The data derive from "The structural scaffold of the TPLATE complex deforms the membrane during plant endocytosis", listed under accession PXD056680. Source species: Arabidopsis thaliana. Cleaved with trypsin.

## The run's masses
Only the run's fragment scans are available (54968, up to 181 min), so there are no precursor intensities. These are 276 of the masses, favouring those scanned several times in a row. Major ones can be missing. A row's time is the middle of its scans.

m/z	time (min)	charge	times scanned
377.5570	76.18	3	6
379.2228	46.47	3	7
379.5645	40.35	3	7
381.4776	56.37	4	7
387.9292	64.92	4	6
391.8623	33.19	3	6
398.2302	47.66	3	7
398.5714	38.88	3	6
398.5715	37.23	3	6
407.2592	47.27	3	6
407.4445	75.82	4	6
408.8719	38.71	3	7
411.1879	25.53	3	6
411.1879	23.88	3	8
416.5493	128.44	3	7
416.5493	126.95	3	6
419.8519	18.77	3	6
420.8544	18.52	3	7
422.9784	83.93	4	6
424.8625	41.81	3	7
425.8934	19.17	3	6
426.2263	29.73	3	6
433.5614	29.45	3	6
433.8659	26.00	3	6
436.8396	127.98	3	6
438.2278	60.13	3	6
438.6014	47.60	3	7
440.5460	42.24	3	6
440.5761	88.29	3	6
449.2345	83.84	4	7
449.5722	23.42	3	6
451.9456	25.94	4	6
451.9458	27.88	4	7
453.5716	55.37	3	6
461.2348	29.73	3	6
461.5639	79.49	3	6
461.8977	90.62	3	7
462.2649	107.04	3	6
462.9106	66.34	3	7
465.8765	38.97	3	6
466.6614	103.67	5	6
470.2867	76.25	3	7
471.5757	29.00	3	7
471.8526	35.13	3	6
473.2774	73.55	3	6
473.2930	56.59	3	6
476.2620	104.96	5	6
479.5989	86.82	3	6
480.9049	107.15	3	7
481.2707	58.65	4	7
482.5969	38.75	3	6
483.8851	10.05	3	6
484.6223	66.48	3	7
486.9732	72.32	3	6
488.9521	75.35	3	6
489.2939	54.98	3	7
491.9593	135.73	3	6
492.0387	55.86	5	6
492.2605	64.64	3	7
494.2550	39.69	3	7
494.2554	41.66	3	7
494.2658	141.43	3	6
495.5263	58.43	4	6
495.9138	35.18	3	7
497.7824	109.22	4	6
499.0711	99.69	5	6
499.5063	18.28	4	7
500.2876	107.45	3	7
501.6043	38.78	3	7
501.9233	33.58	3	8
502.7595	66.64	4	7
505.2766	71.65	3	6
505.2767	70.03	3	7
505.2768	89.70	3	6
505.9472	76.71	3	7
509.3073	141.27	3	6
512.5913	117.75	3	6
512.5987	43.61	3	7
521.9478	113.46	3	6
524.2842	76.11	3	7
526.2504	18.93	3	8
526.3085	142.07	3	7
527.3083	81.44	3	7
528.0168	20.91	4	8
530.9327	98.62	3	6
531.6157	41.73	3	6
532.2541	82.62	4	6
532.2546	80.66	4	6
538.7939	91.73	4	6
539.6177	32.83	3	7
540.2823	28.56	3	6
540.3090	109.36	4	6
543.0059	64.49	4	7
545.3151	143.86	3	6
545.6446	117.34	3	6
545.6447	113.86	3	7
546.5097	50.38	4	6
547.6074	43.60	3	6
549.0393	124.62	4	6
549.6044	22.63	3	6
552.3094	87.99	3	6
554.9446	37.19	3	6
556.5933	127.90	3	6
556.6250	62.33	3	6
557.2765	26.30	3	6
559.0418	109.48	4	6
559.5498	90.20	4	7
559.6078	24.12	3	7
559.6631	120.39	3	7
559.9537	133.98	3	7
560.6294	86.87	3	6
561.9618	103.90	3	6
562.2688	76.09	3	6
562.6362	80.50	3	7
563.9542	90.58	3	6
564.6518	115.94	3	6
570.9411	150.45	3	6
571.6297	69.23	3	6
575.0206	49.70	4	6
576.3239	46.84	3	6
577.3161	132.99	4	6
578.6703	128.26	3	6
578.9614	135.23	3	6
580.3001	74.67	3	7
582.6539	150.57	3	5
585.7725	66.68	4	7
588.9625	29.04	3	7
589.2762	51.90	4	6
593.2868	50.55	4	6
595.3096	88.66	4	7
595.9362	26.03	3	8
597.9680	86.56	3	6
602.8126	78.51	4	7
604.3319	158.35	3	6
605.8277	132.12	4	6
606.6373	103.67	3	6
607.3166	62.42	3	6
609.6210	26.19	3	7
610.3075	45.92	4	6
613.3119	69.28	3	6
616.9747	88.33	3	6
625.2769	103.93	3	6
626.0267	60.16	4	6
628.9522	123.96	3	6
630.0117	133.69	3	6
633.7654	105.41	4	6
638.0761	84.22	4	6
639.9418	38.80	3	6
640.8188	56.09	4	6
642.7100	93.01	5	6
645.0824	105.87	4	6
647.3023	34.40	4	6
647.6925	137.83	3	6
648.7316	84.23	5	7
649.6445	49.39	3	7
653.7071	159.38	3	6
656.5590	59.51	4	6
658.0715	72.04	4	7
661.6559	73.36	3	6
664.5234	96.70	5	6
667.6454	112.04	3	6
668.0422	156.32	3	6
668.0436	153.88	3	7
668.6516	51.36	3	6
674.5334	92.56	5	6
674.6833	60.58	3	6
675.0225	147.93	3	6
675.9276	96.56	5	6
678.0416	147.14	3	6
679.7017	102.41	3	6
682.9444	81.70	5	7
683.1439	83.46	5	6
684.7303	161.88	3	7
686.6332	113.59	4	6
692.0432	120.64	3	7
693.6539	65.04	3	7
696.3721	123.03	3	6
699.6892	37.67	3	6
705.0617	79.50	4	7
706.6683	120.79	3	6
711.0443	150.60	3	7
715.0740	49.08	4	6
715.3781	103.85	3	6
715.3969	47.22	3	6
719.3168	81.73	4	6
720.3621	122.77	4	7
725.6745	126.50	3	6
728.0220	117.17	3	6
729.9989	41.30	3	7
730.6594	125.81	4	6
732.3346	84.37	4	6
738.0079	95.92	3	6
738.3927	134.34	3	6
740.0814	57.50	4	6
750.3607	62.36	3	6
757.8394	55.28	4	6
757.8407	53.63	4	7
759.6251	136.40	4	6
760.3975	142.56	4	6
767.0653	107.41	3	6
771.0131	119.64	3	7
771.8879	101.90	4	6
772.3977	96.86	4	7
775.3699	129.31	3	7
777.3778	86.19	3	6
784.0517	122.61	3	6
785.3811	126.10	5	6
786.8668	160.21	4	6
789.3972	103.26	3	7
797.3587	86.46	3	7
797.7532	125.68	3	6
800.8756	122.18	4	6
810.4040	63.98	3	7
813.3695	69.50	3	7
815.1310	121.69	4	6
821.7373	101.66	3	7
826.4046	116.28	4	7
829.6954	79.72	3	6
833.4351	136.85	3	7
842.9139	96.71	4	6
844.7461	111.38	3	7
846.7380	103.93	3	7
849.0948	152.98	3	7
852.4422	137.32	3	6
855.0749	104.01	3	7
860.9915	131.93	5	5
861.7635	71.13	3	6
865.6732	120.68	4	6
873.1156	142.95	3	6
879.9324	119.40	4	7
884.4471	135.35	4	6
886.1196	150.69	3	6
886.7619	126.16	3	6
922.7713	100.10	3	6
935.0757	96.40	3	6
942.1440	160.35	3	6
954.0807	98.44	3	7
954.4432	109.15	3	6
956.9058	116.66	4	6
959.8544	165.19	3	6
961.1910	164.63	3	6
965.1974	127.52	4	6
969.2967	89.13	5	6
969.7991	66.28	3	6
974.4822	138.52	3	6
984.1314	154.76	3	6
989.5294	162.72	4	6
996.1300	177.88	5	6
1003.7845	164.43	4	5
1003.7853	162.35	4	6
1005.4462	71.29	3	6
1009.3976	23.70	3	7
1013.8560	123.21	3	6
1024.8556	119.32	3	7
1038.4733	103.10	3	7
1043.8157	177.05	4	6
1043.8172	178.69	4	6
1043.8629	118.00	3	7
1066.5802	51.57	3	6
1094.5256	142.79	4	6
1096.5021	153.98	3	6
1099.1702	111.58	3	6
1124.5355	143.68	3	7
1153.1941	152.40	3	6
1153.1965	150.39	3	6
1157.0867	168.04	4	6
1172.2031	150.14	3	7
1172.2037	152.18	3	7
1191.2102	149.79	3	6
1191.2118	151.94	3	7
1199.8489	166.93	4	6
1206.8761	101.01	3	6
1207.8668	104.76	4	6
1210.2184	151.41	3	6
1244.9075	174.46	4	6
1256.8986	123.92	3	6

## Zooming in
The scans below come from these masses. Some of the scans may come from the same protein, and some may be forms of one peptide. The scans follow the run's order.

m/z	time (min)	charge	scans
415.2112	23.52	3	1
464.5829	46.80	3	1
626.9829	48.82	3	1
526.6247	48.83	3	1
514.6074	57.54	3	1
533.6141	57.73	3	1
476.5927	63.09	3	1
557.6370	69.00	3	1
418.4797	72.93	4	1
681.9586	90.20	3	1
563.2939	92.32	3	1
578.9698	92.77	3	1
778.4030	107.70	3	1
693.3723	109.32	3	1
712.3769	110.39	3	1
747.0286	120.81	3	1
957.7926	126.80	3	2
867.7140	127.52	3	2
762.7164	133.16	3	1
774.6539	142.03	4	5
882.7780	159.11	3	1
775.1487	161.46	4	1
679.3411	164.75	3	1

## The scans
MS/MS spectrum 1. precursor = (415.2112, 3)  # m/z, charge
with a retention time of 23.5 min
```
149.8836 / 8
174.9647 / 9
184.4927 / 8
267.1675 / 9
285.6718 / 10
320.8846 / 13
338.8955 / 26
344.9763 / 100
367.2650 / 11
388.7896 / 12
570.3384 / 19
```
Assignments:
570.3384	y5
285.6718	y5 2+
First choice: STFSNHPQVAR [60%]
Protein: Uncharacterized protein (AN1_LOCUS3567, A0A654EFF2), if the peptide is right

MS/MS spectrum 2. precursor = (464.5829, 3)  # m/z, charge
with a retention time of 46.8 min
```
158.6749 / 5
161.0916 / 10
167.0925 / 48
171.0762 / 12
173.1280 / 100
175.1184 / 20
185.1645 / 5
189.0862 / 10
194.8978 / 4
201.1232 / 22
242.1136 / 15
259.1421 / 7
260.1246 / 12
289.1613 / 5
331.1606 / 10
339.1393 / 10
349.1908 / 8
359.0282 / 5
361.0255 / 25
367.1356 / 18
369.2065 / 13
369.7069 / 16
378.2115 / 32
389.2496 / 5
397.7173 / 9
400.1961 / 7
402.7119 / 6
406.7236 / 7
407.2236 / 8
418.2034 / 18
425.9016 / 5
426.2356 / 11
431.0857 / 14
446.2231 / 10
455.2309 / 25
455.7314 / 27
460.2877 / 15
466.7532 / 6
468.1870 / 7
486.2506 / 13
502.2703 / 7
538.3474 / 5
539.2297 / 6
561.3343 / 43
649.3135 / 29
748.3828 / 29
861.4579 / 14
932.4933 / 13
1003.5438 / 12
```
Assignments:
349.1908	y3 +MAK
486.2506	y4 +H
649.3135	y5 +Y
748.3828	y6 +V
861.4579	y7 +I
932.4933	y8 +A
466.7532	y8 2+
1003.5438	y9 +A
502.2703	y9 2+
201.1232	b2 +TV
173.1280	a2
242.1136	internal TSA-H2O
260.1246	internal TSA
331.1606	internal TSAA
400.1961	internal VYH
First choice: TVTSAAIVYHMAK [99%]
Protein: Regulator of nonsense transcripts 1 homolog (UPF1, Q9FJR0)

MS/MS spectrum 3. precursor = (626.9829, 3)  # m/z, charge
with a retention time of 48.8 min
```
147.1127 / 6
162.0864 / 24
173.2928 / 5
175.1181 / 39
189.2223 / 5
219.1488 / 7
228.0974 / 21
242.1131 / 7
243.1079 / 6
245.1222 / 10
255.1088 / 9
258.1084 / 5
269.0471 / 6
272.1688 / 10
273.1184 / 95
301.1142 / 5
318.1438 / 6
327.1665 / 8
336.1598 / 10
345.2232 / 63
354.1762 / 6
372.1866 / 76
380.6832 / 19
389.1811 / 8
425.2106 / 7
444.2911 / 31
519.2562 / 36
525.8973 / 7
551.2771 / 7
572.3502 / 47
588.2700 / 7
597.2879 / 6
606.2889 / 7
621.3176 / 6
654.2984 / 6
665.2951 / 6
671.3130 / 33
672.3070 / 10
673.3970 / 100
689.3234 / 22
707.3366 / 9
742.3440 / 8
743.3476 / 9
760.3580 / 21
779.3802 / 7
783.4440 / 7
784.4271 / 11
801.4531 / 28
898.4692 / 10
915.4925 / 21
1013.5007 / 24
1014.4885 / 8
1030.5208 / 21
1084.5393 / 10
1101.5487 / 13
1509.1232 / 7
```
Assignments:
175.1181	y1 +R
345.2232	y3 +GI
444.2911	y4 +V
572.3502	y5 +Q
673.3970	y6 +T
801.4531	y7 +Q
915.4925	y8 +N
1030.5208	y9 +D
1101.5487	y10 +A
551.2771	y10 2+
273.1184	b2 +[Carbamidomethyl]-SQ
372.1866	b3 +V
519.2562	b4 +F
606.2889	b5 +S
707.3366	b6 +T
783.4440	y7-H2O
784.4271	y7-NH3
898.4692	y8-NH3
1013.5007	y9-NH3
1084.5393	y10-NH3
255.1088	b2-H2O
354.1762	b3-H2O
588.2700	b5-H2O
689.3234	b6-H2O
760.3580	b7-H2O
245.1222	a2
243.1079	internal NQ
258.1084	internal AAD
301.1142	internal ADN
First choice: [Carbamidomethyl]-SQVFSTAADNQTQVGIR [75%]
Protein: Heat shock 70 kDa protein 10, mitochondrial (HSP70-10, Q9LDZ0), if the peptide is right

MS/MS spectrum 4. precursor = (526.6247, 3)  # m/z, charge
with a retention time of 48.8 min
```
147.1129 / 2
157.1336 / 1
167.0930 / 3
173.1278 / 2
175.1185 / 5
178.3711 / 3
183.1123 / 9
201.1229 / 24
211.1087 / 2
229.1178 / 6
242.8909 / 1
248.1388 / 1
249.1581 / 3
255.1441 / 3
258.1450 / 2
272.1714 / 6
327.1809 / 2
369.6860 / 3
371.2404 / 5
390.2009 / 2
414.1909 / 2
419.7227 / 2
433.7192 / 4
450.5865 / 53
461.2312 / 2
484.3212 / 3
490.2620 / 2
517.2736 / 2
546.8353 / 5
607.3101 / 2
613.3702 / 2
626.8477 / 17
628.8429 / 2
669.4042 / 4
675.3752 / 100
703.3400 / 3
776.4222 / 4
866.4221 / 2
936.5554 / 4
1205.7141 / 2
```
Assignments:
175.1185	y1 +R
272.1714	y2 +P
371.2404	y3 +V
484.3212	y4 +I
669.4042	y7 +GGA
936.5554	y10 +PGL
546.8353	y11 2+ +R
626.8477	y12 2+ +C[Carbamidomethyl]
675.3752	y13 2+ +P
450.5865	y13 3+
229.1178	b2 +EV
255.1441	y2-NH3
211.1087	b2-H2O
201.1229	a2
414.1909	internal PC[Carbamidomethyl]R
First choice: EVPC[Carbamidomethyl]RPGLGGAIVPR [99%]
Protein: DNA replication licensing factor MCM5 (MCM5, O80786)

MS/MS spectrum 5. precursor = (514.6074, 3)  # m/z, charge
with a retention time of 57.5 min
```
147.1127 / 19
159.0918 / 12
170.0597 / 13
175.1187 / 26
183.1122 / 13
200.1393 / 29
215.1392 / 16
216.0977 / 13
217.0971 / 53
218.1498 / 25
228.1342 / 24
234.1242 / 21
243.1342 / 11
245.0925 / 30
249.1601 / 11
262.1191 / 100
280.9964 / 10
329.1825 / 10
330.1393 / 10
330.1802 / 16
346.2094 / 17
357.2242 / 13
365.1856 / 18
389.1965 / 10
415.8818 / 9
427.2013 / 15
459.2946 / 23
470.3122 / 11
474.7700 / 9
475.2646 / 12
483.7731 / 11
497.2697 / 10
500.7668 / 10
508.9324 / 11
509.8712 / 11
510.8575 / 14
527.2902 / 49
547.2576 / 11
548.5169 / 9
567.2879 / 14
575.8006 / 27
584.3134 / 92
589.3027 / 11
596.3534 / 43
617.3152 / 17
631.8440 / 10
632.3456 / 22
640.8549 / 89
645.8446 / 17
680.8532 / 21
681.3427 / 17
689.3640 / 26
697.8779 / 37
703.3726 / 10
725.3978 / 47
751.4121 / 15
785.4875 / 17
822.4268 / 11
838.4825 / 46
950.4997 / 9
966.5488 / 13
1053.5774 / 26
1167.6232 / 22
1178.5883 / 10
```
Assignments:
147.1127	y1 +K
218.1498	y2 +A
346.2094	y3 +Q
459.2946	y4 +L
596.3534	y5 +H
725.3978	y6 +E
838.4825	y7 +L
966.5488	y8 +Q
483.7731	y8 2+
1053.5774	y9 +S
527.2902	y9 2+
1167.6232	y10 +N
584.3134	y10 2+
640.8549	y11 2+ +I
697.8779	y12 2+ +N
262.1191	b2 +FN
200.1393	y2-H2O
329.1825	y3-NH3
474.7700	y8-H2O 2+
475.2646	y8-NH3 2+
575.8006	y10-NH3 2+
631.8440	y11-H2O 2+
632.3456	y11-NH3 2+
689.3640	y12-NH3 2+
245.0925	b2-NH3
1178.5883	b10-H2O
234.1242	a2
508.9324	precursor-NH3 3+
215.1392	internal LE-CO
216.0977	internal SQ
228.1342	internal NI
243.1342	internal LE
First choice: FNINSQLEHLQAK [99%]
Protein: Uncharacterized protein At3g23325 (At3g23325, Q9LW64) (or a close relative)

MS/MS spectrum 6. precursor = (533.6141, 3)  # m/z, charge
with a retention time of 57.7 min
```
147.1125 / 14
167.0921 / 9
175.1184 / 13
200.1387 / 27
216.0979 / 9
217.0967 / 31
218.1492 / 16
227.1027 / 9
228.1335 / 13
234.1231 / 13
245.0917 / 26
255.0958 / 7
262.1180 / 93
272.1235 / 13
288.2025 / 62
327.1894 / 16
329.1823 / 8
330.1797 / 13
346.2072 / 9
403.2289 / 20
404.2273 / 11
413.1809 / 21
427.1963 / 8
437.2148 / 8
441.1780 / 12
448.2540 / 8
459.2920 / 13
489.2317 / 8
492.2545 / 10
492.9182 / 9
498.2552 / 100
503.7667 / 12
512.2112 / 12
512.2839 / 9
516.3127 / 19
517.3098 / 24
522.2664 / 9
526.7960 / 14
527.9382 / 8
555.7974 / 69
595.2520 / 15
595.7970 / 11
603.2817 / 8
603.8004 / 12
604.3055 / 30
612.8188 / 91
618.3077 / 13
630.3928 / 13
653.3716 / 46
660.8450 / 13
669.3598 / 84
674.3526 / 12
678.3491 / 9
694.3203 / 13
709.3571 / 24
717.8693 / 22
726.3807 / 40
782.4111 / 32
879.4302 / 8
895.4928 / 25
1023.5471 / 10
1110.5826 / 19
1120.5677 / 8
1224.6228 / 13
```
Compared with scan 5, the neutral mass is about 57.02 Da heavier. Recurring here: scan 5's b2, y1, y2, y3 and y4. Moved by the same mass, divided by the ion's charge: scan 5's y5 to 653.3716, y6 to 782.4111, y7 to 895.4928, y8 to 1023.5471, y8 2+ to 512.2839.
Assignments:
147.1125	y1 +K
218.1492	y2 +A
346.2072	y3 +Q
459.2920	y4 +L
653.3716	y5 +H[Carbamidomethyl]
327.1894	y5 2+
782.4111	y6 +E
895.4928	y7 +L
448.2540	y7 2+
1023.5471	y8 +Q
512.2839	y8 2+
1110.5826	y9 +S
555.7974	y9 2+
1224.6228	y10 +N
612.8188	y10 2+
669.3598	y11 2+ +I
726.3807	y12 2+ +N
262.1180	b2 +FN
200.1387	y2-H2O
329.1823	y3-NH3
503.7667	y8-NH3 2+
604.3055	y10-NH3 2+
660.8450	y11-NH3 2+
245.0917	b2-NH3
618.3077	b10-H2O 2+
234.1231	a2
527.9382	precursor-NH3 3+
216.0979	internal SQ
228.1335	internal NI
437.2148	internal LEH[Carbamidomethyl]
First choice: FNINSQLEH[Carbamidomethyl]LQAK [70%]
Protein: Uncharacterized protein At3g23325 (At3g23325, Q9LW64) (or a close relative), if the peptide is right

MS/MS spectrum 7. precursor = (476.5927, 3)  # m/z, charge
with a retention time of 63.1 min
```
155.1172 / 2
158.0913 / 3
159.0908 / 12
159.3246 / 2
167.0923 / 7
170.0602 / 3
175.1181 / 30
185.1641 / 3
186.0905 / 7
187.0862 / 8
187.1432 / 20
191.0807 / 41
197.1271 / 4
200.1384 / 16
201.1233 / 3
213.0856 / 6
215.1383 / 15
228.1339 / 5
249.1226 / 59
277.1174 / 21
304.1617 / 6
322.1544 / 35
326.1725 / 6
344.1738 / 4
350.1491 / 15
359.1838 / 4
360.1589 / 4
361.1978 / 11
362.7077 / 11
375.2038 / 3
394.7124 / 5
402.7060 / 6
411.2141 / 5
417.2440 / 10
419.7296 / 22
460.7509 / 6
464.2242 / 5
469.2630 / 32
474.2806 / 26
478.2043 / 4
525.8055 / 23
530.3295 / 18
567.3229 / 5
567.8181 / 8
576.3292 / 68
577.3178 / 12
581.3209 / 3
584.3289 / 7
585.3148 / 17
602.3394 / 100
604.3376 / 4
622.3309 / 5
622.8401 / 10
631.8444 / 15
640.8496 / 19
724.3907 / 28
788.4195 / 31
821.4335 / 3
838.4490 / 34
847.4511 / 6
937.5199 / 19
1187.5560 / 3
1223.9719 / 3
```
Assignments:
175.1181	y1 +R
304.1617	y2 +E
417.2440	y3 +I
530.3295	y4 +L
362.7077	y5 2+ +H[Carbamidomethyl]
838.4490	y6 +N
419.7296	y6 2+
937.5199	y7 +V
469.2630	y7 2+
525.8055	y8 2+ +L
576.3292	y9 2+ +T
640.8496	y10 2+ +E
277.1174	b2 +FE
158.0913	y1-NH3
411.2141	y6-NH3 2+
460.7509	y7-NH3 2+
567.3229	y9-H2O 2+
567.8181	y9-NH3 2+
631.8444	y10-H2O 2+
249.1226	a2
187.1432	internal TL-CO
197.1271	internal TL-H2O
215.1383	internal TL
First choice: FETLVNH[Carbamidomethyl]LIER [90%]
Protein: Heat shock 70 kDa protein 10, mitochondrial (HSP70-10, Q9LDZ0)

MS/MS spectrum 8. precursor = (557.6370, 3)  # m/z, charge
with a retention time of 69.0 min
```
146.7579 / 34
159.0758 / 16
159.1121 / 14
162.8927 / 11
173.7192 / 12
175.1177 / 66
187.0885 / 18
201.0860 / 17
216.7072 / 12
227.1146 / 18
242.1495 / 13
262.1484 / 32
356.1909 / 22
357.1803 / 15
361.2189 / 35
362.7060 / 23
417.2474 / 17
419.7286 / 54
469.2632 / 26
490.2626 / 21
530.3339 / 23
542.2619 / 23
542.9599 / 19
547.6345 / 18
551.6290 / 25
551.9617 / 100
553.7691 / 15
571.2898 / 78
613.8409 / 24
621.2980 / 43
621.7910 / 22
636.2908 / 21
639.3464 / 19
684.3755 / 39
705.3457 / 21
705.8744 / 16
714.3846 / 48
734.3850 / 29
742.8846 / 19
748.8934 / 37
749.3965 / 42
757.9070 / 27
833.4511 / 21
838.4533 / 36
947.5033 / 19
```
Relative to scan 7, this peptide measures about 243.13 Da heavier. Shared peaks include scan 7's y1, y3, y4, y5 2+, y6, y6 2+ and y7 2+.
Assignments:
175.1177	y1 +R
417.2474	y3 +IE
530.3339	y4 +L
362.7060	y5 2+ +H[Carbamidomethyl]
838.4533	y6 +N
419.7286	y6 2+
469.2632	y7 2+ +V
714.3846	y11 2+
621.2980	b5
734.3850	b6 +L
833.4511	b7 +V
947.5033	b8 +N
571.2898	b9 2+ +H[Carbamidomethyl]
684.3755	b11 2+ +LI
748.8934	b12 2+ +E
705.8744	y11-NH3 2+
227.1146	b2-NH3
551.6290	precursor-H2O 3+
551.9617	precursor-NH3 3+
749.3965	b12 2+ isotope
First choice: SRFETLVNH[Carbamidomethyl]LIER [90%]
Protein: Heat shock 70 kDa protein 10, mitochondrial (HSP70-10, Q9LDZ0)

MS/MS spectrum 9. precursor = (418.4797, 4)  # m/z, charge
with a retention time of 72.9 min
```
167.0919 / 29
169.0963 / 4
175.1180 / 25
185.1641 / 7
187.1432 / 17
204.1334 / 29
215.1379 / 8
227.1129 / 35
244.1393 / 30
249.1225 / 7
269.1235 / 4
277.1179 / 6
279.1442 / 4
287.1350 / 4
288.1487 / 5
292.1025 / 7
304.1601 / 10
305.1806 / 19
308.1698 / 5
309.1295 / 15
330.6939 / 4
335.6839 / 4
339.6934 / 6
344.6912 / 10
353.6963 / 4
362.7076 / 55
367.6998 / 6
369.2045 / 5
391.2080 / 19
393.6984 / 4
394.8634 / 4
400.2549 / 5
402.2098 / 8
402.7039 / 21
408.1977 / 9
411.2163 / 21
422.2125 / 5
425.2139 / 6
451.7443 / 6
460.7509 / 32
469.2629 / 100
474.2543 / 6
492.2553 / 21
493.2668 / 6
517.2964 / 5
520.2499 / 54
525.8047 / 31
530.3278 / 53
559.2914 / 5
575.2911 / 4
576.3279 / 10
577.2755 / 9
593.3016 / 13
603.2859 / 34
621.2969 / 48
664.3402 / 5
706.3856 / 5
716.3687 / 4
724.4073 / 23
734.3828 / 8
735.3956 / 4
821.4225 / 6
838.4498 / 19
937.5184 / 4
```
The same neutral mass as scan 8, in a different charge state, but 4 min later. Recurring here: that scan's b5, b6, y1, y4, y5 2+, y6 and y7 2+.
Assignments:
175.1180	y1 +R
304.1601	y2 +E
530.3278	y4 +LI
724.4073	y5 +H[Carbamidomethyl]
362.7076	y5 2+
838.4498	y6 +N
937.5184	y7 +V
469.2629	y7 2+
525.8047	y8 2+ +L
576.3279	y9 2+ +T
244.1393	b2 +SR
391.2080	b3 +F
520.2499	b4 +E
621.2969	b5 +T
734.3828	b6 +L
474.2543	b8 2+ +VN
287.1350	y2-NH3
821.4225	y6-NH3
411.2163	y6-NH3 2+
460.7509	y7-NH3 2+
517.2964	y8-NH3 2+
227.1129	b2-NH3
603.2859	b5-H2O
716.3687	b6-H2O
492.2553	a4
593.3016	a5
706.3856	a6
187.1432	internal TL-CO
215.1379	internal TL
249.1225	internal FE-CO
277.1179	internal FE
308.1698	internal H[Carbamidomethyl]L
309.1295	internal NH[Carbamidomethyl]
408.1977	internal VNH[Carbamidomethyl]
422.2125	internal NH[Carbamidomethyl]L
First choice: SRFETLVNH[Carbamidomethyl]LIER [90%]
Protein: Heat shock 70 kDa protein 10, mitochondrial (HSP70-10, Q9LDZ0)

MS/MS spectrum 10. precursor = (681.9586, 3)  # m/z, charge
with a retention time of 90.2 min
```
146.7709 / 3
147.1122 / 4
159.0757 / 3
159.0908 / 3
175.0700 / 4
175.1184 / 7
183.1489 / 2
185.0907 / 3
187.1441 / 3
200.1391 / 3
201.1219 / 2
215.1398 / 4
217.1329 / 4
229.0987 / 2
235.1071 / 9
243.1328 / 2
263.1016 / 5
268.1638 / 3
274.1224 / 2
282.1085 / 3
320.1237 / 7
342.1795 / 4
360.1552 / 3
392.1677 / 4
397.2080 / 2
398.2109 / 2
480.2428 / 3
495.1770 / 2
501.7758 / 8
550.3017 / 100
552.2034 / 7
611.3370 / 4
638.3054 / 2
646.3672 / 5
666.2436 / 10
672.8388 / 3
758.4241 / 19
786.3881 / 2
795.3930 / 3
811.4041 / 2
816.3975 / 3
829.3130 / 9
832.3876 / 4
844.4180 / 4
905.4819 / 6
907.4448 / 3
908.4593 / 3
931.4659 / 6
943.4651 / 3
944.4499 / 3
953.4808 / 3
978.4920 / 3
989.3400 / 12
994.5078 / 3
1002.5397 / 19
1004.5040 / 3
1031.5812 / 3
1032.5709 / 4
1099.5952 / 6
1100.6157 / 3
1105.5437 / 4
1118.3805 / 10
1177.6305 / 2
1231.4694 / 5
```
Assignments:
175.1184	y1 +R
392.1677	y3 +GC[Carbamidomethyl]
552.2034	y4 +C[Carbamidomethyl]
666.2436	y5 +N
829.3130	y6 +Y
989.3400	y7 +C[Carbamidomethyl]
495.1770	y7 2+
1118.3805	y8 +E
1231.4694	y9 +L
282.1085	b3-H2O
795.3930	b8-H2O
908.4593	b9-H2O
175.0700	a2
268.1638	internal PLG
397.2080	internal PLGE
611.3370	internal PLGETI
First choice: DSPLGETILEC[Carbamidomethyl]YNC[Carbamidomethyl]GC[Carbamidomethyl]R [99%]
Protein: Regulator of nonsense transcripts 1 homolog (UPF1, Q9FJR0)

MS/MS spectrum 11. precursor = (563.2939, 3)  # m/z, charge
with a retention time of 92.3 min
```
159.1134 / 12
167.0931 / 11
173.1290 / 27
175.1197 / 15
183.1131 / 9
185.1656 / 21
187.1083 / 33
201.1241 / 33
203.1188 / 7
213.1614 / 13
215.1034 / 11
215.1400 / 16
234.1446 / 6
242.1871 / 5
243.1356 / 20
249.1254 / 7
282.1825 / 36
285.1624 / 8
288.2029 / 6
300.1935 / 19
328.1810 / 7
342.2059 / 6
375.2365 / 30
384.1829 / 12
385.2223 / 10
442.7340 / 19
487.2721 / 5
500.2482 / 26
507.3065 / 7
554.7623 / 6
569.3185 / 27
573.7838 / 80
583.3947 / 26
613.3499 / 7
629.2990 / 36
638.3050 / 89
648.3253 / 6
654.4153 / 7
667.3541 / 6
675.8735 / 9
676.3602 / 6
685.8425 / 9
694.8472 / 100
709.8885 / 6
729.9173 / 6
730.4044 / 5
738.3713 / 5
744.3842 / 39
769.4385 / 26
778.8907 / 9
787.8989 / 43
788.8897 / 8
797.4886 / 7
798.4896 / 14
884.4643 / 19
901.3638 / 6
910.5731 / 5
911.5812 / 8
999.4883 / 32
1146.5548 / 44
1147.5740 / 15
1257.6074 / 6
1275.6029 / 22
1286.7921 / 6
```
Assignments:
175.1197	y1 +R
288.2029	y2 +L
375.2365	y3 +S
569.3185	y4 +H[Carbamidomethyl]
285.1624	y4 2+
769.4385	y6 +SI
385.2223	y6 2+
884.4643	y7 +D
442.7340	y7 2+
999.4883	y8 +D
500.2482	y8 2+
1146.5548	y9 +F
573.7838	y9 2+
1275.6029	y10 +E
638.3050	y10 2+
694.8472	y11 2+ +L
744.3842	y12 2+ +V
787.8989	y13 2+ +S
201.1241	b2 +IS
300.1935	b3 +V
629.2990	y10-H2O 2+
685.8425	y11-H2O 2+
778.8907	y13-H2O 2+
183.1131	b2-H2O
282.1825	b3-H2O
648.3253	b11-H2O 2+
173.1290	a2
159.1134	internal SV-CO
185.1656	internal VL-CO
187.1083	internal SV
213.1614	internal VL
215.1400	internal LE-CO
243.1356	internal LE
342.2059	internal VLE
First choice: ISVLEFDDSIH[Carbamidomethyl]SLR [90%]
Protein: Cleavage and polyadenylation specificity factor subunit 1 (CPSF160, Q9FGR0)

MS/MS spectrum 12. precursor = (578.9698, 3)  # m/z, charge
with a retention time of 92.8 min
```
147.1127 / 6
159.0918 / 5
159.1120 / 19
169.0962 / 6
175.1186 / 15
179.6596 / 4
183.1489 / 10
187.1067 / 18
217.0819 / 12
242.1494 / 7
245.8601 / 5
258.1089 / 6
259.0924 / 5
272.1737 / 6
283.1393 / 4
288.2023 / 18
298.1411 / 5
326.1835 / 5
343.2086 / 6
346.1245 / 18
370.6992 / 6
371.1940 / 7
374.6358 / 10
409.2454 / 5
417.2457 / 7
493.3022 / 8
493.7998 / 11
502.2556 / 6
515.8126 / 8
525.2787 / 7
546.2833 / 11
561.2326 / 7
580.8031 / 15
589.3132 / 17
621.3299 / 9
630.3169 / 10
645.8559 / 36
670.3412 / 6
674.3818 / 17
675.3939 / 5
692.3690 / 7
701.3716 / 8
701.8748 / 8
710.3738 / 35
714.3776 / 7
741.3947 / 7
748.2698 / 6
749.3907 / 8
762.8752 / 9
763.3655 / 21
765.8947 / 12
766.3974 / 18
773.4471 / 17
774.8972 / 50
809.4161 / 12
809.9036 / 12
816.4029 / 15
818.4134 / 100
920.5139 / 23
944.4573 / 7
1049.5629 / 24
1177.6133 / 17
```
Assignments:
175.1186	y1 +R
288.2023	y2 +L
417.2457	y3 +E
546.2833	y4 +E
674.3818	y5 +K
773.4471	y6 +V
920.5139	y7 +F
1049.5629	y8 +E
525.2787	y8 2+
1177.6133	y9 +Q
589.3132	y9 2+
645.8559	y10 2+ +L
710.3738	y11 2+ +E
774.8972	y12 2+ +E
818.4134	y13 2+ +S
187.1067	b2 +VS
580.8031	y9-NH3 2+
701.3716	y11-H2O 2+
765.8947	y12-H2O 2+
809.4161	y13-H2O 2+
809.9036	y13-NH3 2+
169.0962	b2-H2O
298.1411	b3-H2O
159.1120	a2
217.0819	internal SE
242.1494	internal LQ
258.1089	internal QE
259.0924	internal EE
346.1245	internal SEE
371.1940	internal ELQ
701.8748	y11-H2O 2+ isotope
766.3974	y12-H2O 2+ isotope
First choice: VSEELQEFVKEELR [99%]
Protein: Pentatricopeptide repeat-containing protein At3g49240, mitochondrial (EMB1796, Q9M3A8)

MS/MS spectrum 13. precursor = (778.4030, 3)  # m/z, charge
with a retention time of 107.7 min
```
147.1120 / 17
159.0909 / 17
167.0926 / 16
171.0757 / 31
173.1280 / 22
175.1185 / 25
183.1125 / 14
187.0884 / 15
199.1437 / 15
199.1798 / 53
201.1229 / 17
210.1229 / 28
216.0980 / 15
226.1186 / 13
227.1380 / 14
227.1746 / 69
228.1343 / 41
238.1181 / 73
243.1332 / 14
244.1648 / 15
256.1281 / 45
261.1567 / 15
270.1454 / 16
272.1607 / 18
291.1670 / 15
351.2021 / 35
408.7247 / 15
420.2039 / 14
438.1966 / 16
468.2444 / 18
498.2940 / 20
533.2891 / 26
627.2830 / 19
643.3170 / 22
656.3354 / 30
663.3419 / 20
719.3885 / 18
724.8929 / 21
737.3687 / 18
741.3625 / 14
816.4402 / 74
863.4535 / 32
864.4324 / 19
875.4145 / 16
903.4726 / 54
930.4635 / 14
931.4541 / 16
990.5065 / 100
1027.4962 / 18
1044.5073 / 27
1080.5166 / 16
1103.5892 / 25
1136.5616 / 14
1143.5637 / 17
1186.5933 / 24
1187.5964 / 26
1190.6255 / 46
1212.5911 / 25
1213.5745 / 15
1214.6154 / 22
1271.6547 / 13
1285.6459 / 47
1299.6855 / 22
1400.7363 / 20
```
Assignments:
147.1120	y1 +K
291.1670	y3 +GS
420.2039	y4 +E
533.2891	y5 +L
719.3885	y7 +SV
816.4402	y8 +P
408.7247	y8 2+
903.4726	y9 +S
990.5065	y10 +S
1103.5892	y11 +I
1190.6255	y12 +S
227.1746	b2 +LL
498.2940	b5 +VGD
1044.5073	b10
1143.5637	b11 +V
1212.5911	b12-H2O
199.1798	a2
First choice: LLVGDPSTC[Carbamidomethyl]TVSISSPSVLEGSK [99%]
Protein: Cleavage and polyadenylation specificity factor subunit 1 (CPSF160, Q9FGR0)

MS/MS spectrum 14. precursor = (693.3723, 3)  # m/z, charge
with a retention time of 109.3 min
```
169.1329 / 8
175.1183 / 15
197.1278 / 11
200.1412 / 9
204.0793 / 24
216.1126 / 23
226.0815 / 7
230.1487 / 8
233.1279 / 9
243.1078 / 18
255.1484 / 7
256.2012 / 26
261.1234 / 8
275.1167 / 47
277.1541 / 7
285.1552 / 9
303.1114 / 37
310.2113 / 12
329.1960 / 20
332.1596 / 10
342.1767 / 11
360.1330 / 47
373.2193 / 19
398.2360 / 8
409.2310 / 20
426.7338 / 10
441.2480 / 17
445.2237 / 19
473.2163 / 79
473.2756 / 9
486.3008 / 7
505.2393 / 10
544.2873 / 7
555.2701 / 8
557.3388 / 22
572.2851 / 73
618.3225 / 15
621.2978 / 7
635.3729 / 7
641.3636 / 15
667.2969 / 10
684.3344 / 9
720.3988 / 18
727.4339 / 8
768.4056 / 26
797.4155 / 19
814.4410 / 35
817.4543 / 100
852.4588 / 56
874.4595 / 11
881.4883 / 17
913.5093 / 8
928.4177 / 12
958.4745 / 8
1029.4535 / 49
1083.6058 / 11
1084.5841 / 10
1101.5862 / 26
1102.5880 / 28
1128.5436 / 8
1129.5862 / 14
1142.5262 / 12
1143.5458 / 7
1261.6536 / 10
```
Assignments:
175.1183	y1 +R
373.2193	y3 +PT
486.3008	y4 +I
557.3388	y5 +A
720.3988	y6 +Y
817.4543	y7 +P
409.2310	y7 2+
1129.5862	y10 +PSQ
197.1278	b2 +VP
310.2113	b3 +L
641.3636	b6 +SPF
852.4588	b9 +PGG
1261.6536	b13
169.1329	a2
332.1596	internal SPF
First choice: VPLSPFPGGPPSQPYAIPTR [99%]
Protein: Regulator of nonsense transcripts 1 homolog (UPF1, Q9FJR0)

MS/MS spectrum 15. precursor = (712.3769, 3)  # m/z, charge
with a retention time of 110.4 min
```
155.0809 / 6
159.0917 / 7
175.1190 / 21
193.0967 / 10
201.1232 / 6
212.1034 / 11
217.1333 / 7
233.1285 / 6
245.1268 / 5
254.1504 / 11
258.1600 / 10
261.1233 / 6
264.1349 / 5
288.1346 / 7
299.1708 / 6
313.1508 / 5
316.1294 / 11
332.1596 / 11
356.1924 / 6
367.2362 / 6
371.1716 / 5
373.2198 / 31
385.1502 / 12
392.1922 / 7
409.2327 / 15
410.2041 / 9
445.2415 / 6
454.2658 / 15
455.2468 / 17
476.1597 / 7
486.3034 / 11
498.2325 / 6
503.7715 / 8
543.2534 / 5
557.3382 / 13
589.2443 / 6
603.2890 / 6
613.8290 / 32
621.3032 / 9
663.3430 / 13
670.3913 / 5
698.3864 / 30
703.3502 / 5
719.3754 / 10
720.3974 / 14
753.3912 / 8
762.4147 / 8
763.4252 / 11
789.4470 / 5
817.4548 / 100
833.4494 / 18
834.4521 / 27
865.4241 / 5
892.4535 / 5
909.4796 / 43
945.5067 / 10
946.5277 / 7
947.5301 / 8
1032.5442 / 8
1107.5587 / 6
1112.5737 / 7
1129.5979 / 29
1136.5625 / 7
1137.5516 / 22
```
Assignments:
175.1190	y1 +R
373.2198	y3 +PT
486.3034	y4 +I
557.3382	y5 +A
720.3974	y6 +Y
817.4548	y7 +P
409.2327	y7 2+
945.5067	y8 +Q
1032.5442	y9 +S
1129.5979	y10 +P
613.8290	y11 2+ +P
719.3754	y14 2+ +PGG
254.1504	b2 +[Carbamidomethyl]-VP
367.2362	b3 +L
454.2658	b4 +S
698.3864	b6 +PF
909.4796	b9 +PGG
258.1600	y2-H2O
356.1924	y3-NH3
1112.5737	y10-NH3
834.4521	b8-H2O
670.3913	a6
155.0809	internal PG
201.1232	internal LS
212.1034	internal PGG
217.1333	internal PF-CO
233.1285	internal PY-CO
245.1268	internal PF
261.1233	internal PY
313.1508	internal PSQ
332.1596	internal SPF
410.2041	internal PPSQ
445.2415	internal LSPF
First choice: [Carbamidomethyl]-VPLSPFPGGPPSQPYAIPTR [35%]
Protein: Regulator of nonsense transcripts 1 homolog (UPF1, Q9FJR0), if the peptide is right

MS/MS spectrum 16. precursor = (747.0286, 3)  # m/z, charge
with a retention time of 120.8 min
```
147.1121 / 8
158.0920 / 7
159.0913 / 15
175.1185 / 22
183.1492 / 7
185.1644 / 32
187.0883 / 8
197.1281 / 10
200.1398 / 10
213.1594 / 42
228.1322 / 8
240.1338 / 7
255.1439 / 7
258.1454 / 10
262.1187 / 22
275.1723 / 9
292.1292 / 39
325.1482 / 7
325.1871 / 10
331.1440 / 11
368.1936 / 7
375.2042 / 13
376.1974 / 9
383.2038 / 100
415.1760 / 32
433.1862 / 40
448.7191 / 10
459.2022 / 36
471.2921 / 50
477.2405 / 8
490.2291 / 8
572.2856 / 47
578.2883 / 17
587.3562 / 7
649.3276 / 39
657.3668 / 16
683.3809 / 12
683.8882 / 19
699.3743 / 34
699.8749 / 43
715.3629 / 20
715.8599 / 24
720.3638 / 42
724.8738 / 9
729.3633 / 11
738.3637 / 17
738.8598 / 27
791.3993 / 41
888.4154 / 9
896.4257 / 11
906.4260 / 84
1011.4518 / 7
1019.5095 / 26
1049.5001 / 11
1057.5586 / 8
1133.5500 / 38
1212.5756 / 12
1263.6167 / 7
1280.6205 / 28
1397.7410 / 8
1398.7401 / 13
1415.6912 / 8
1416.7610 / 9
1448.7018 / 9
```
Assignments:
147.1121	y1 +K
275.1723	y2 +Q
471.2921	y4 +PV
657.3668	y5 +W
1049.5001	y8 +DNY
1212.5756	y9 +Y
331.1440	b2 +[Carbamidomethyl]-IC[Carbamidomethyl]
459.2022	b3 +Q
572.2856	b4 +L
258.1454	y2-NH3
738.3637	b6-H2O
896.4257	b8-H2O
159.0913	immonium W
First choice: [Carbamidomethyl]-IC[Carbamidomethyl]QLPSASIYDNYWPVQK [90%]
Protein: Cleavage and polyadenylation specificity factor subunit 1 (CPSF160, Q9FGR0)

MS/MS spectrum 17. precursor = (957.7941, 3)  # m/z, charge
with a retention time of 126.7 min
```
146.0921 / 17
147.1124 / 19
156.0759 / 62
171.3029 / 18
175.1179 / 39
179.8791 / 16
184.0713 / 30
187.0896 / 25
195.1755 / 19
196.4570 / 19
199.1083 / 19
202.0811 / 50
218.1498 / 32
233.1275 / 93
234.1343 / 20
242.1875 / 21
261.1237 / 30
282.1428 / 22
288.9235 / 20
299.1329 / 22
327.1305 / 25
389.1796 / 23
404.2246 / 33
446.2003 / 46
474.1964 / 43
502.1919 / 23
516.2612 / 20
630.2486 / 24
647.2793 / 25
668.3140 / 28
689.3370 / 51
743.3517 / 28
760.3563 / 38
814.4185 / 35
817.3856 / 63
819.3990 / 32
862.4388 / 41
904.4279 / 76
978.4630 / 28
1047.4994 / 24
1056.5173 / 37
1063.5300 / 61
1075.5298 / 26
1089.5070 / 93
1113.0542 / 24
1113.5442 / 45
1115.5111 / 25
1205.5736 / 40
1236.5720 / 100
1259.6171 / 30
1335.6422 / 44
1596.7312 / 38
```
Assignments:
147.1124	y1 +K
218.1498	y2 +A
404.2246	y3 +W
689.3370	y6 +GNN
817.3856	y8 +GA
904.4279	y9 +S
1089.5070	y11 +GQ
1236.5720	y12 +F
1335.6422	y13 +V
668.3140	y13 2+
1596.7312	y15 +NF
1113.0542	y20 2+
1205.5736	y22 2+ +GQ
202.0811	b2 +[Carbamyl]-TG
299.1329	b3 +P
647.2793	b6 +YGQ
760.3563	b7 +I
1063.5300	b9 +FR
1056.5173	b19 2+
743.3517	y7-NH3
184.0713	b2-H2O
630.2486	b6-NH3
1047.4994	b19-H2O 2+
233.1275	internal PY-CO
261.1237	internal PY
327.1305	internal PDN
446.2003	internal PYGQ
474.1964	internal PDNF
First choice: [Carbamyl]-TGPYGQIFRPDNFVFGQSGAGNNWAK [85%]
Protein: Tubulin beta-6 chain (TUBB6, P29514)

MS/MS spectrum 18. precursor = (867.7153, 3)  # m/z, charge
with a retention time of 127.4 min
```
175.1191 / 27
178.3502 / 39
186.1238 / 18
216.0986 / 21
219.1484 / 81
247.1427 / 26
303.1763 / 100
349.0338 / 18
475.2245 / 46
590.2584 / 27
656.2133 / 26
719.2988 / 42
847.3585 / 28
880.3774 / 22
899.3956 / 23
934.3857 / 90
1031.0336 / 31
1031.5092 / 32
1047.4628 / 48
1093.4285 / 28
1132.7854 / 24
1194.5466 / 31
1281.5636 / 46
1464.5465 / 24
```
Assignments:
175.1191	y1 +R
303.1763	y2 +Q
475.2245	y4 +GD
590.2584	y5 +D
719.2988	y6 +E
847.3585	y7 +Q
934.3857	y8 +S
1047.4628	y9 +L
1194.5466	y10 +F
1281.5636	y11 +S
247.1427	b2 +FV
219.1484	a2
216.0986	internal SQ
First choice: FVEDGSLDDNVESFLSQEDGDQR [99%]
Protein: Transcriptional corepressor LEUNIG (LUG, Q9FUY2)

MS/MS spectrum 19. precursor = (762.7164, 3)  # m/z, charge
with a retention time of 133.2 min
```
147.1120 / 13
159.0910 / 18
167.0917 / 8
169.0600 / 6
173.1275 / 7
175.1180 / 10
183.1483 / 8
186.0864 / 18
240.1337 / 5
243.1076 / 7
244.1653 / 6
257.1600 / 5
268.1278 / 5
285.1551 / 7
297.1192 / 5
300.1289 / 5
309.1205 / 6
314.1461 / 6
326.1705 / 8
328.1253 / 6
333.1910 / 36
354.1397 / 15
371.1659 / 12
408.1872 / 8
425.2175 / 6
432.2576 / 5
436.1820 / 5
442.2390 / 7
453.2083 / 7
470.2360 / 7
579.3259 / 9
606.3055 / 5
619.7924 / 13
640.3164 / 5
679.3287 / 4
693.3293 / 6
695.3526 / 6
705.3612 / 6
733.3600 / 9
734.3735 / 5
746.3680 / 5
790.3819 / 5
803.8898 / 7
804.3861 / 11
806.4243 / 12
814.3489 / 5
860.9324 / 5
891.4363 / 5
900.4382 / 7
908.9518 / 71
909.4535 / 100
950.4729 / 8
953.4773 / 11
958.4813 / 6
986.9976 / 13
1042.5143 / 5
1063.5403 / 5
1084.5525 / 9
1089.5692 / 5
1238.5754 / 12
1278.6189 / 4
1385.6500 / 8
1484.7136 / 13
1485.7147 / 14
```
Assignments:
147.1120	y1 +K
333.1910	y2 +W
432.2576	y3 +V
579.3259	y4 +F
1084.5525	y9
1278.6189	y10 +H[Carbamidomethyl]
746.3680	y12 2+ +VN
803.8898	y13 2+ +D
908.9518	y15 2+ +PI
958.4813	y16 2+ +V
986.9976	y17 2+ +G
186.0864	b2 +AN
314.1461	b3 +Q
371.1659	b4 +G
470.2360	b5 +V
900.4382	y15-NH3 2+
1042.5143	y18-NH3 2+
169.0600	b2-NH3
297.1192	b3-NH3
354.1397	b4-NH3
453.2083	b5-NH3
442.2390	a5
243.1076	internal NQ
285.1551	internal QGV
300.1289	internal NQG
326.1705	internal PID
733.3600	internal PIDVNH[Carbamidomethyl]
159.0910	immonium W
804.3861	y13 2+ isotope
909.4535	y15 2+ isotope
First choice: ANQGVPIDVNH[Carbamidomethyl]GFSVDFVWK [65%]; ANQGVPIDVNHGFSVD[Carbamidomethyl]FVWK [5%]
Protein: Regulator of nonsense transcripts 1 homolog (UPF1, Q9FJR0), if the peptide is right

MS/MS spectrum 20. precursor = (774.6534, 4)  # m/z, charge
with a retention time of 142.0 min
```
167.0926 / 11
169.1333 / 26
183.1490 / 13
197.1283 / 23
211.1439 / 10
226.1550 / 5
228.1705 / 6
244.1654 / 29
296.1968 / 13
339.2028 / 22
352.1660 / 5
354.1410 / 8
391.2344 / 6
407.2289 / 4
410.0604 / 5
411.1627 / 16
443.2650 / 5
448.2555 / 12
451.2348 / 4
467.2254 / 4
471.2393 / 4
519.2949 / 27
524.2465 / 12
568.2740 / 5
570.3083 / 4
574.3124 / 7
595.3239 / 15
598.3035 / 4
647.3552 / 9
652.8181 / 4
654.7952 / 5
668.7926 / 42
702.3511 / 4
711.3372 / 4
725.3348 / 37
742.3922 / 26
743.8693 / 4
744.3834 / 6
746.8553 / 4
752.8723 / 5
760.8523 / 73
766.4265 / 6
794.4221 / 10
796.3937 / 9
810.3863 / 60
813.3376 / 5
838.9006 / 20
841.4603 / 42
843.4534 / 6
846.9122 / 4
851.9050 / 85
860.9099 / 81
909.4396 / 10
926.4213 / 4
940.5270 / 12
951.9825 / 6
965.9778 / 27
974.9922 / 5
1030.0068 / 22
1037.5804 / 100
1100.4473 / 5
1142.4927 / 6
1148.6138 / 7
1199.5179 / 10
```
Assignments:
244.1654	y2 +PK
391.2344	y3 +F
448.2555	y4 +G
595.3239	y5 +F
742.3922	y6 +F
841.4603	y7 +V
940.5270	y8 +V
1037.5804	y9 +P
519.2949	y9 2+
1142.4927	b10
1199.5179	b11 +G
668.7926	b12 2+ +H
725.3348	b13 2+ +L
760.8523	b14 2+ +A
810.3863	b15 2+ +V
860.9099	b16 2+ +T
909.4396	b17 2+ +P
965.9778	b18 2+ +L
1030.0068	b19 2+ +Q
226.1550	y2-H2O
1148.6138	y10-NH3
851.9050	b16-H2O 2+
169.1333	internal PV-CO
183.1490	internal PL-CO
197.1283	internal PV
211.1439	internal PL
296.1968	internal PVV
339.2028	internal PLQ
352.1660	internal FFG
354.1410	internal SEH
443.2650	internal PVVF
451.2348	internal VFFG
467.2254	internal SEHI
647.3552	internal PVVFFG
First choice: RSEHISSDTEGHLAVTPLQPVVFFGFPK [75%]

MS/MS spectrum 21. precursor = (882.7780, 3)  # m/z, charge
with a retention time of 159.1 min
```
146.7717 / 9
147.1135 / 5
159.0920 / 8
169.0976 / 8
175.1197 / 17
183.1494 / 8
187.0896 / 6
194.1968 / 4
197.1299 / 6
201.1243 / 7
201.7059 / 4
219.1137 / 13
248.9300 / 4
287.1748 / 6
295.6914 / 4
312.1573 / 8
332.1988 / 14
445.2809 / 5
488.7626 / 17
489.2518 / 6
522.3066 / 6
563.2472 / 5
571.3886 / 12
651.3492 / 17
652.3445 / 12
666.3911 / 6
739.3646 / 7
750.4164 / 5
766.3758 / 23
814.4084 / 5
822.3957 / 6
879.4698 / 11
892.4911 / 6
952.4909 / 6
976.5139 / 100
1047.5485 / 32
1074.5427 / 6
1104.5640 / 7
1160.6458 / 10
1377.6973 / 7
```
Assignments:
175.1197	y1 +R
522.3066	y4 +VTF
651.3492	y5 +E
766.3758	y6 +D
879.4698	y7 +L
976.5139	y8 +P
488.7626	y8 2+
1047.5485	y9 +A
1160.6458	y10 +I
1377.6973	y12 +GC[Carbamidomethyl]
219.1137	b2 +FA
332.1988	b3 +L
445.2809	b4 +L
750.4164	b7 +FGT
1104.5640	b11-H2O
169.0976	internal AP
201.1243	internal VT
First choice: FALLFGTLDGSFGC[Carbamidomethyl]IAPLDEVTFR [99%]
Protein: Cleavage and polyadenylation specificity factor subunit 1 (CPSF160, Q9FGR0)

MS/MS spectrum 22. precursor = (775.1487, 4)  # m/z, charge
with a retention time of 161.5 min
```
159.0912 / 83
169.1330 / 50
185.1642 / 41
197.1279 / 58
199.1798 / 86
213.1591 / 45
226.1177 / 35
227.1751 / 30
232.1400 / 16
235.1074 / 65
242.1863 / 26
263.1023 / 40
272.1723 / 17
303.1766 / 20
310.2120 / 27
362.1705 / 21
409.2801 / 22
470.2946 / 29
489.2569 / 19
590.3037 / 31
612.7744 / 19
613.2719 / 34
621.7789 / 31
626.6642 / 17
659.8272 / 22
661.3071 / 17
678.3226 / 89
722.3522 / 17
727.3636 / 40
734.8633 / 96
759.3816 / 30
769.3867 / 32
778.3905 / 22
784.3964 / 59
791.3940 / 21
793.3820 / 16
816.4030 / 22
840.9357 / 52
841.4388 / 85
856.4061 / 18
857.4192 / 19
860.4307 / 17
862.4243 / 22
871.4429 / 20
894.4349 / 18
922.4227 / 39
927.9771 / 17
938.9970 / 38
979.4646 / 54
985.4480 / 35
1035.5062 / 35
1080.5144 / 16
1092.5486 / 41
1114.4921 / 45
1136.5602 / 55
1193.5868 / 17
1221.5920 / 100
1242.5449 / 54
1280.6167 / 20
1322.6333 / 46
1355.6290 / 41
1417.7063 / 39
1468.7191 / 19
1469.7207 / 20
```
Assignments:
232.1400	y2 +GR
303.1766	y3 +A
489.2569	y4 +W
590.3037	y5 +T
727.3636	y6 +H
856.4061	y7 +E
985.4480	y8 +E
1114.4921	y9 +E
1242.5449	y10 +Q
621.7789	y10 2+
1355.6290	y11 +L
678.3226	y11 2+
1468.7191	y12 +I
734.8633	y12 2+
784.3964	y13 2+ +V
840.9357	y14 2+ +I
938.9970	y16 2+ +PV
263.1023	b2 +DF
362.1705	b3 +V
759.3816	b6 +FLH
816.4030	b7 +G
979.4646	b8 +Y
1092.5486	b9 +I
1221.5920	b10 +E
659.8272	b11 2+ +P
1417.7063	b12 +V
612.7744	y10-H2O 2+
235.1074	a2
169.1330	internal PV-CO
185.1642	internal VI-CO
197.1279	internal PV
199.1798	internal IL-CO
213.1591	internal VI
227.1751	internal IL
310.2120	internal PVI
409.2801	internal PVIV
159.0912	immonium W
841.4388	y14 2+ isotope
1469.7207	y12 isotope
First choice: DFVFLHGYIEPVIVILQEEEHTWAGR [99%]
Protein: Cleavage and polyadenylation specificity factor subunit 1 (CPSF160, Q9FGR0)

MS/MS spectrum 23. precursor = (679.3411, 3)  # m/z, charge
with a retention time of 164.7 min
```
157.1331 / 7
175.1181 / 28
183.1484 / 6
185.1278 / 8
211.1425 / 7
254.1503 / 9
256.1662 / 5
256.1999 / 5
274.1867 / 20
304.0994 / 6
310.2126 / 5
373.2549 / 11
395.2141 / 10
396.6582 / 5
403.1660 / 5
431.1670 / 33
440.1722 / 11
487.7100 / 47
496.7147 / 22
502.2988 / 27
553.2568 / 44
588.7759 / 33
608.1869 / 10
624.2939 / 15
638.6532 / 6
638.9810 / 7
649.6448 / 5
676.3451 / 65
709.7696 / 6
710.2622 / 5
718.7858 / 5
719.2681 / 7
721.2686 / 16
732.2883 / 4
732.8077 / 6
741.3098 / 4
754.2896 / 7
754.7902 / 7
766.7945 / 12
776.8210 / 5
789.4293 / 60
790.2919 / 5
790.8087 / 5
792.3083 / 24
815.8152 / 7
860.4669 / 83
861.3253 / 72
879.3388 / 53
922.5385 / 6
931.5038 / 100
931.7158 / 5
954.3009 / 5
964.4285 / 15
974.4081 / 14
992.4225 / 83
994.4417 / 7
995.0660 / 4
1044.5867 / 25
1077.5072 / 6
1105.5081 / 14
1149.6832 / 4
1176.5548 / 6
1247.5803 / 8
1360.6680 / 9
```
Assignments:
175.1181	y1 +R
789.4293	y7
395.2141	y7 2+
860.4669	y8 +A
931.5038	y9 +A
1044.5867	y10 +I
992.4225	b9
1105.5081	b10 +I
1176.5548	b11 +A
1247.5803	b12 +A
254.1503	b3-CH4SO
974.4081	b9-H2O
256.1662	internal IAA
First choice: M[Oxidation]GISTETQQIAASEAAQKR [90%]
Protein: Aurora kinase (At2g25880, A0A178VY38)

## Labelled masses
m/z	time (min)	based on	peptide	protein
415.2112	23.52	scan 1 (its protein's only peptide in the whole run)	STFSNHPQVAR (uncertain)	Uncharacterized protein (A0A654EFF2), if the peptide is right (rests on one peptide)
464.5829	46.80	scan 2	TVTSAAIVYHMAK	UPF1
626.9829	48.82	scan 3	[Carbamidomethyl]-SQVFSTAADNQTQVGIR (uncertain)	HSP70-10, if the peptide is right
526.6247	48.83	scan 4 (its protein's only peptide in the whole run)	EVPC[Carbamidomethyl]RPGLGGAIVPR	MCM5 (rests on one peptide)
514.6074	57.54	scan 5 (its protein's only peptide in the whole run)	FNINSQLEHLQAK	At3g23325 (or a close relative) (rests on one peptide)
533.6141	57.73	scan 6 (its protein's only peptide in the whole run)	FNINSQLEH[Carbamidomethyl]LQAK (uncertain)	At3g23325 (or a close relative), if the peptide is right (rests on one peptide)
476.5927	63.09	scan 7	FETLVNH[Carbamidomethyl]LIER	HSP70-10
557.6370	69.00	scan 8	SRFETLVNH[Carbamidomethyl]LIER	HSP70-10
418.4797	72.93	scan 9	SRFETLVNH[Carbamidomethyl]LIER	HSP70-10
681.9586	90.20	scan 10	DSPLGETILEC[Carbamidomethyl]YNC[Carbamidomethyl]GC[Carbamidomethyl]R	UPF1
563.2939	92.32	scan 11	ISVLEFDDSIH[Carbamidomethyl]SLR	CPSF160
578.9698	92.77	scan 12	VSEELQEFVKEELR	EMB1796
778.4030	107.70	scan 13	LLVGDPSTC[Carbamidomethyl]TVSISSPSVLEGSK	CPSF160
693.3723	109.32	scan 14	VPLSPFPGGPPSQPYAIPTR	UPF1
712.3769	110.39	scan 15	[Carbamidomethyl]-VPLSPFPGGPPSQPYAIPTR (only a guess)	UPF1, if the peptide is right
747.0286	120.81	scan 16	[Carbamidomethyl]-IC[Carbamidomethyl]QLPSASIYDNYWPVQK	CPSF160
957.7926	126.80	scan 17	[Carbamyl]-TGPYGQIFRPDNFVFGQSGAGNNWAK	TUBB6
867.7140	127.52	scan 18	FVEDGSLDDNVESFLSQEDGDQR	LUG
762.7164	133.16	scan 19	ANQGVPIDVNH[Carbamidomethyl]GFSVDFVWK (uncertain)	UPF1, if the peptide is right
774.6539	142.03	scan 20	RSEHISSDTEGHLAVTPLQPVVFFGFPK (uncertain)	-
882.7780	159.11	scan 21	FALLFGTLDGSFGC[Carbamidomethyl]IAPLDEVTFR	CPSF160
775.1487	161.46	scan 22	DFVFLHGYIEPVIVILQEEEHTWAGR	CPSF160
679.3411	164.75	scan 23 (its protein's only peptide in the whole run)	M[Oxidation]GISTETQQIAASEAAQKR	Aurora kinase (A0A178VY38) (rests on one peptide)

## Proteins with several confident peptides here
- Scans 2, 10 and 14: 3 peptides of Regulator of nonsense transcripts 1 homolog (UPF1, Q9FJR0). These scans cover residues 192-208, 517-529 and 1002-1021 of its 1254 residues. Scans 15 and 19 may belong here too.
- Scans 7, 8 and 9: 2 peptides of Heat shock 70 kDa protein 10, mitochondrial (HSP70-10, Q9LDZ0). These scans cover residues 352-364 of its 682 residues. Scan 3 may belong here too.
- Scans 11, 13, 16, 21 and 22: 5 peptides of Cleavage and polyadenylation specificity factor subunit 1 (CPSF160, Q9FGR0). These scans cover residues 145-158, 251-276, 710-732, 1000-1017 and 1333-1356 of its 1442 residues.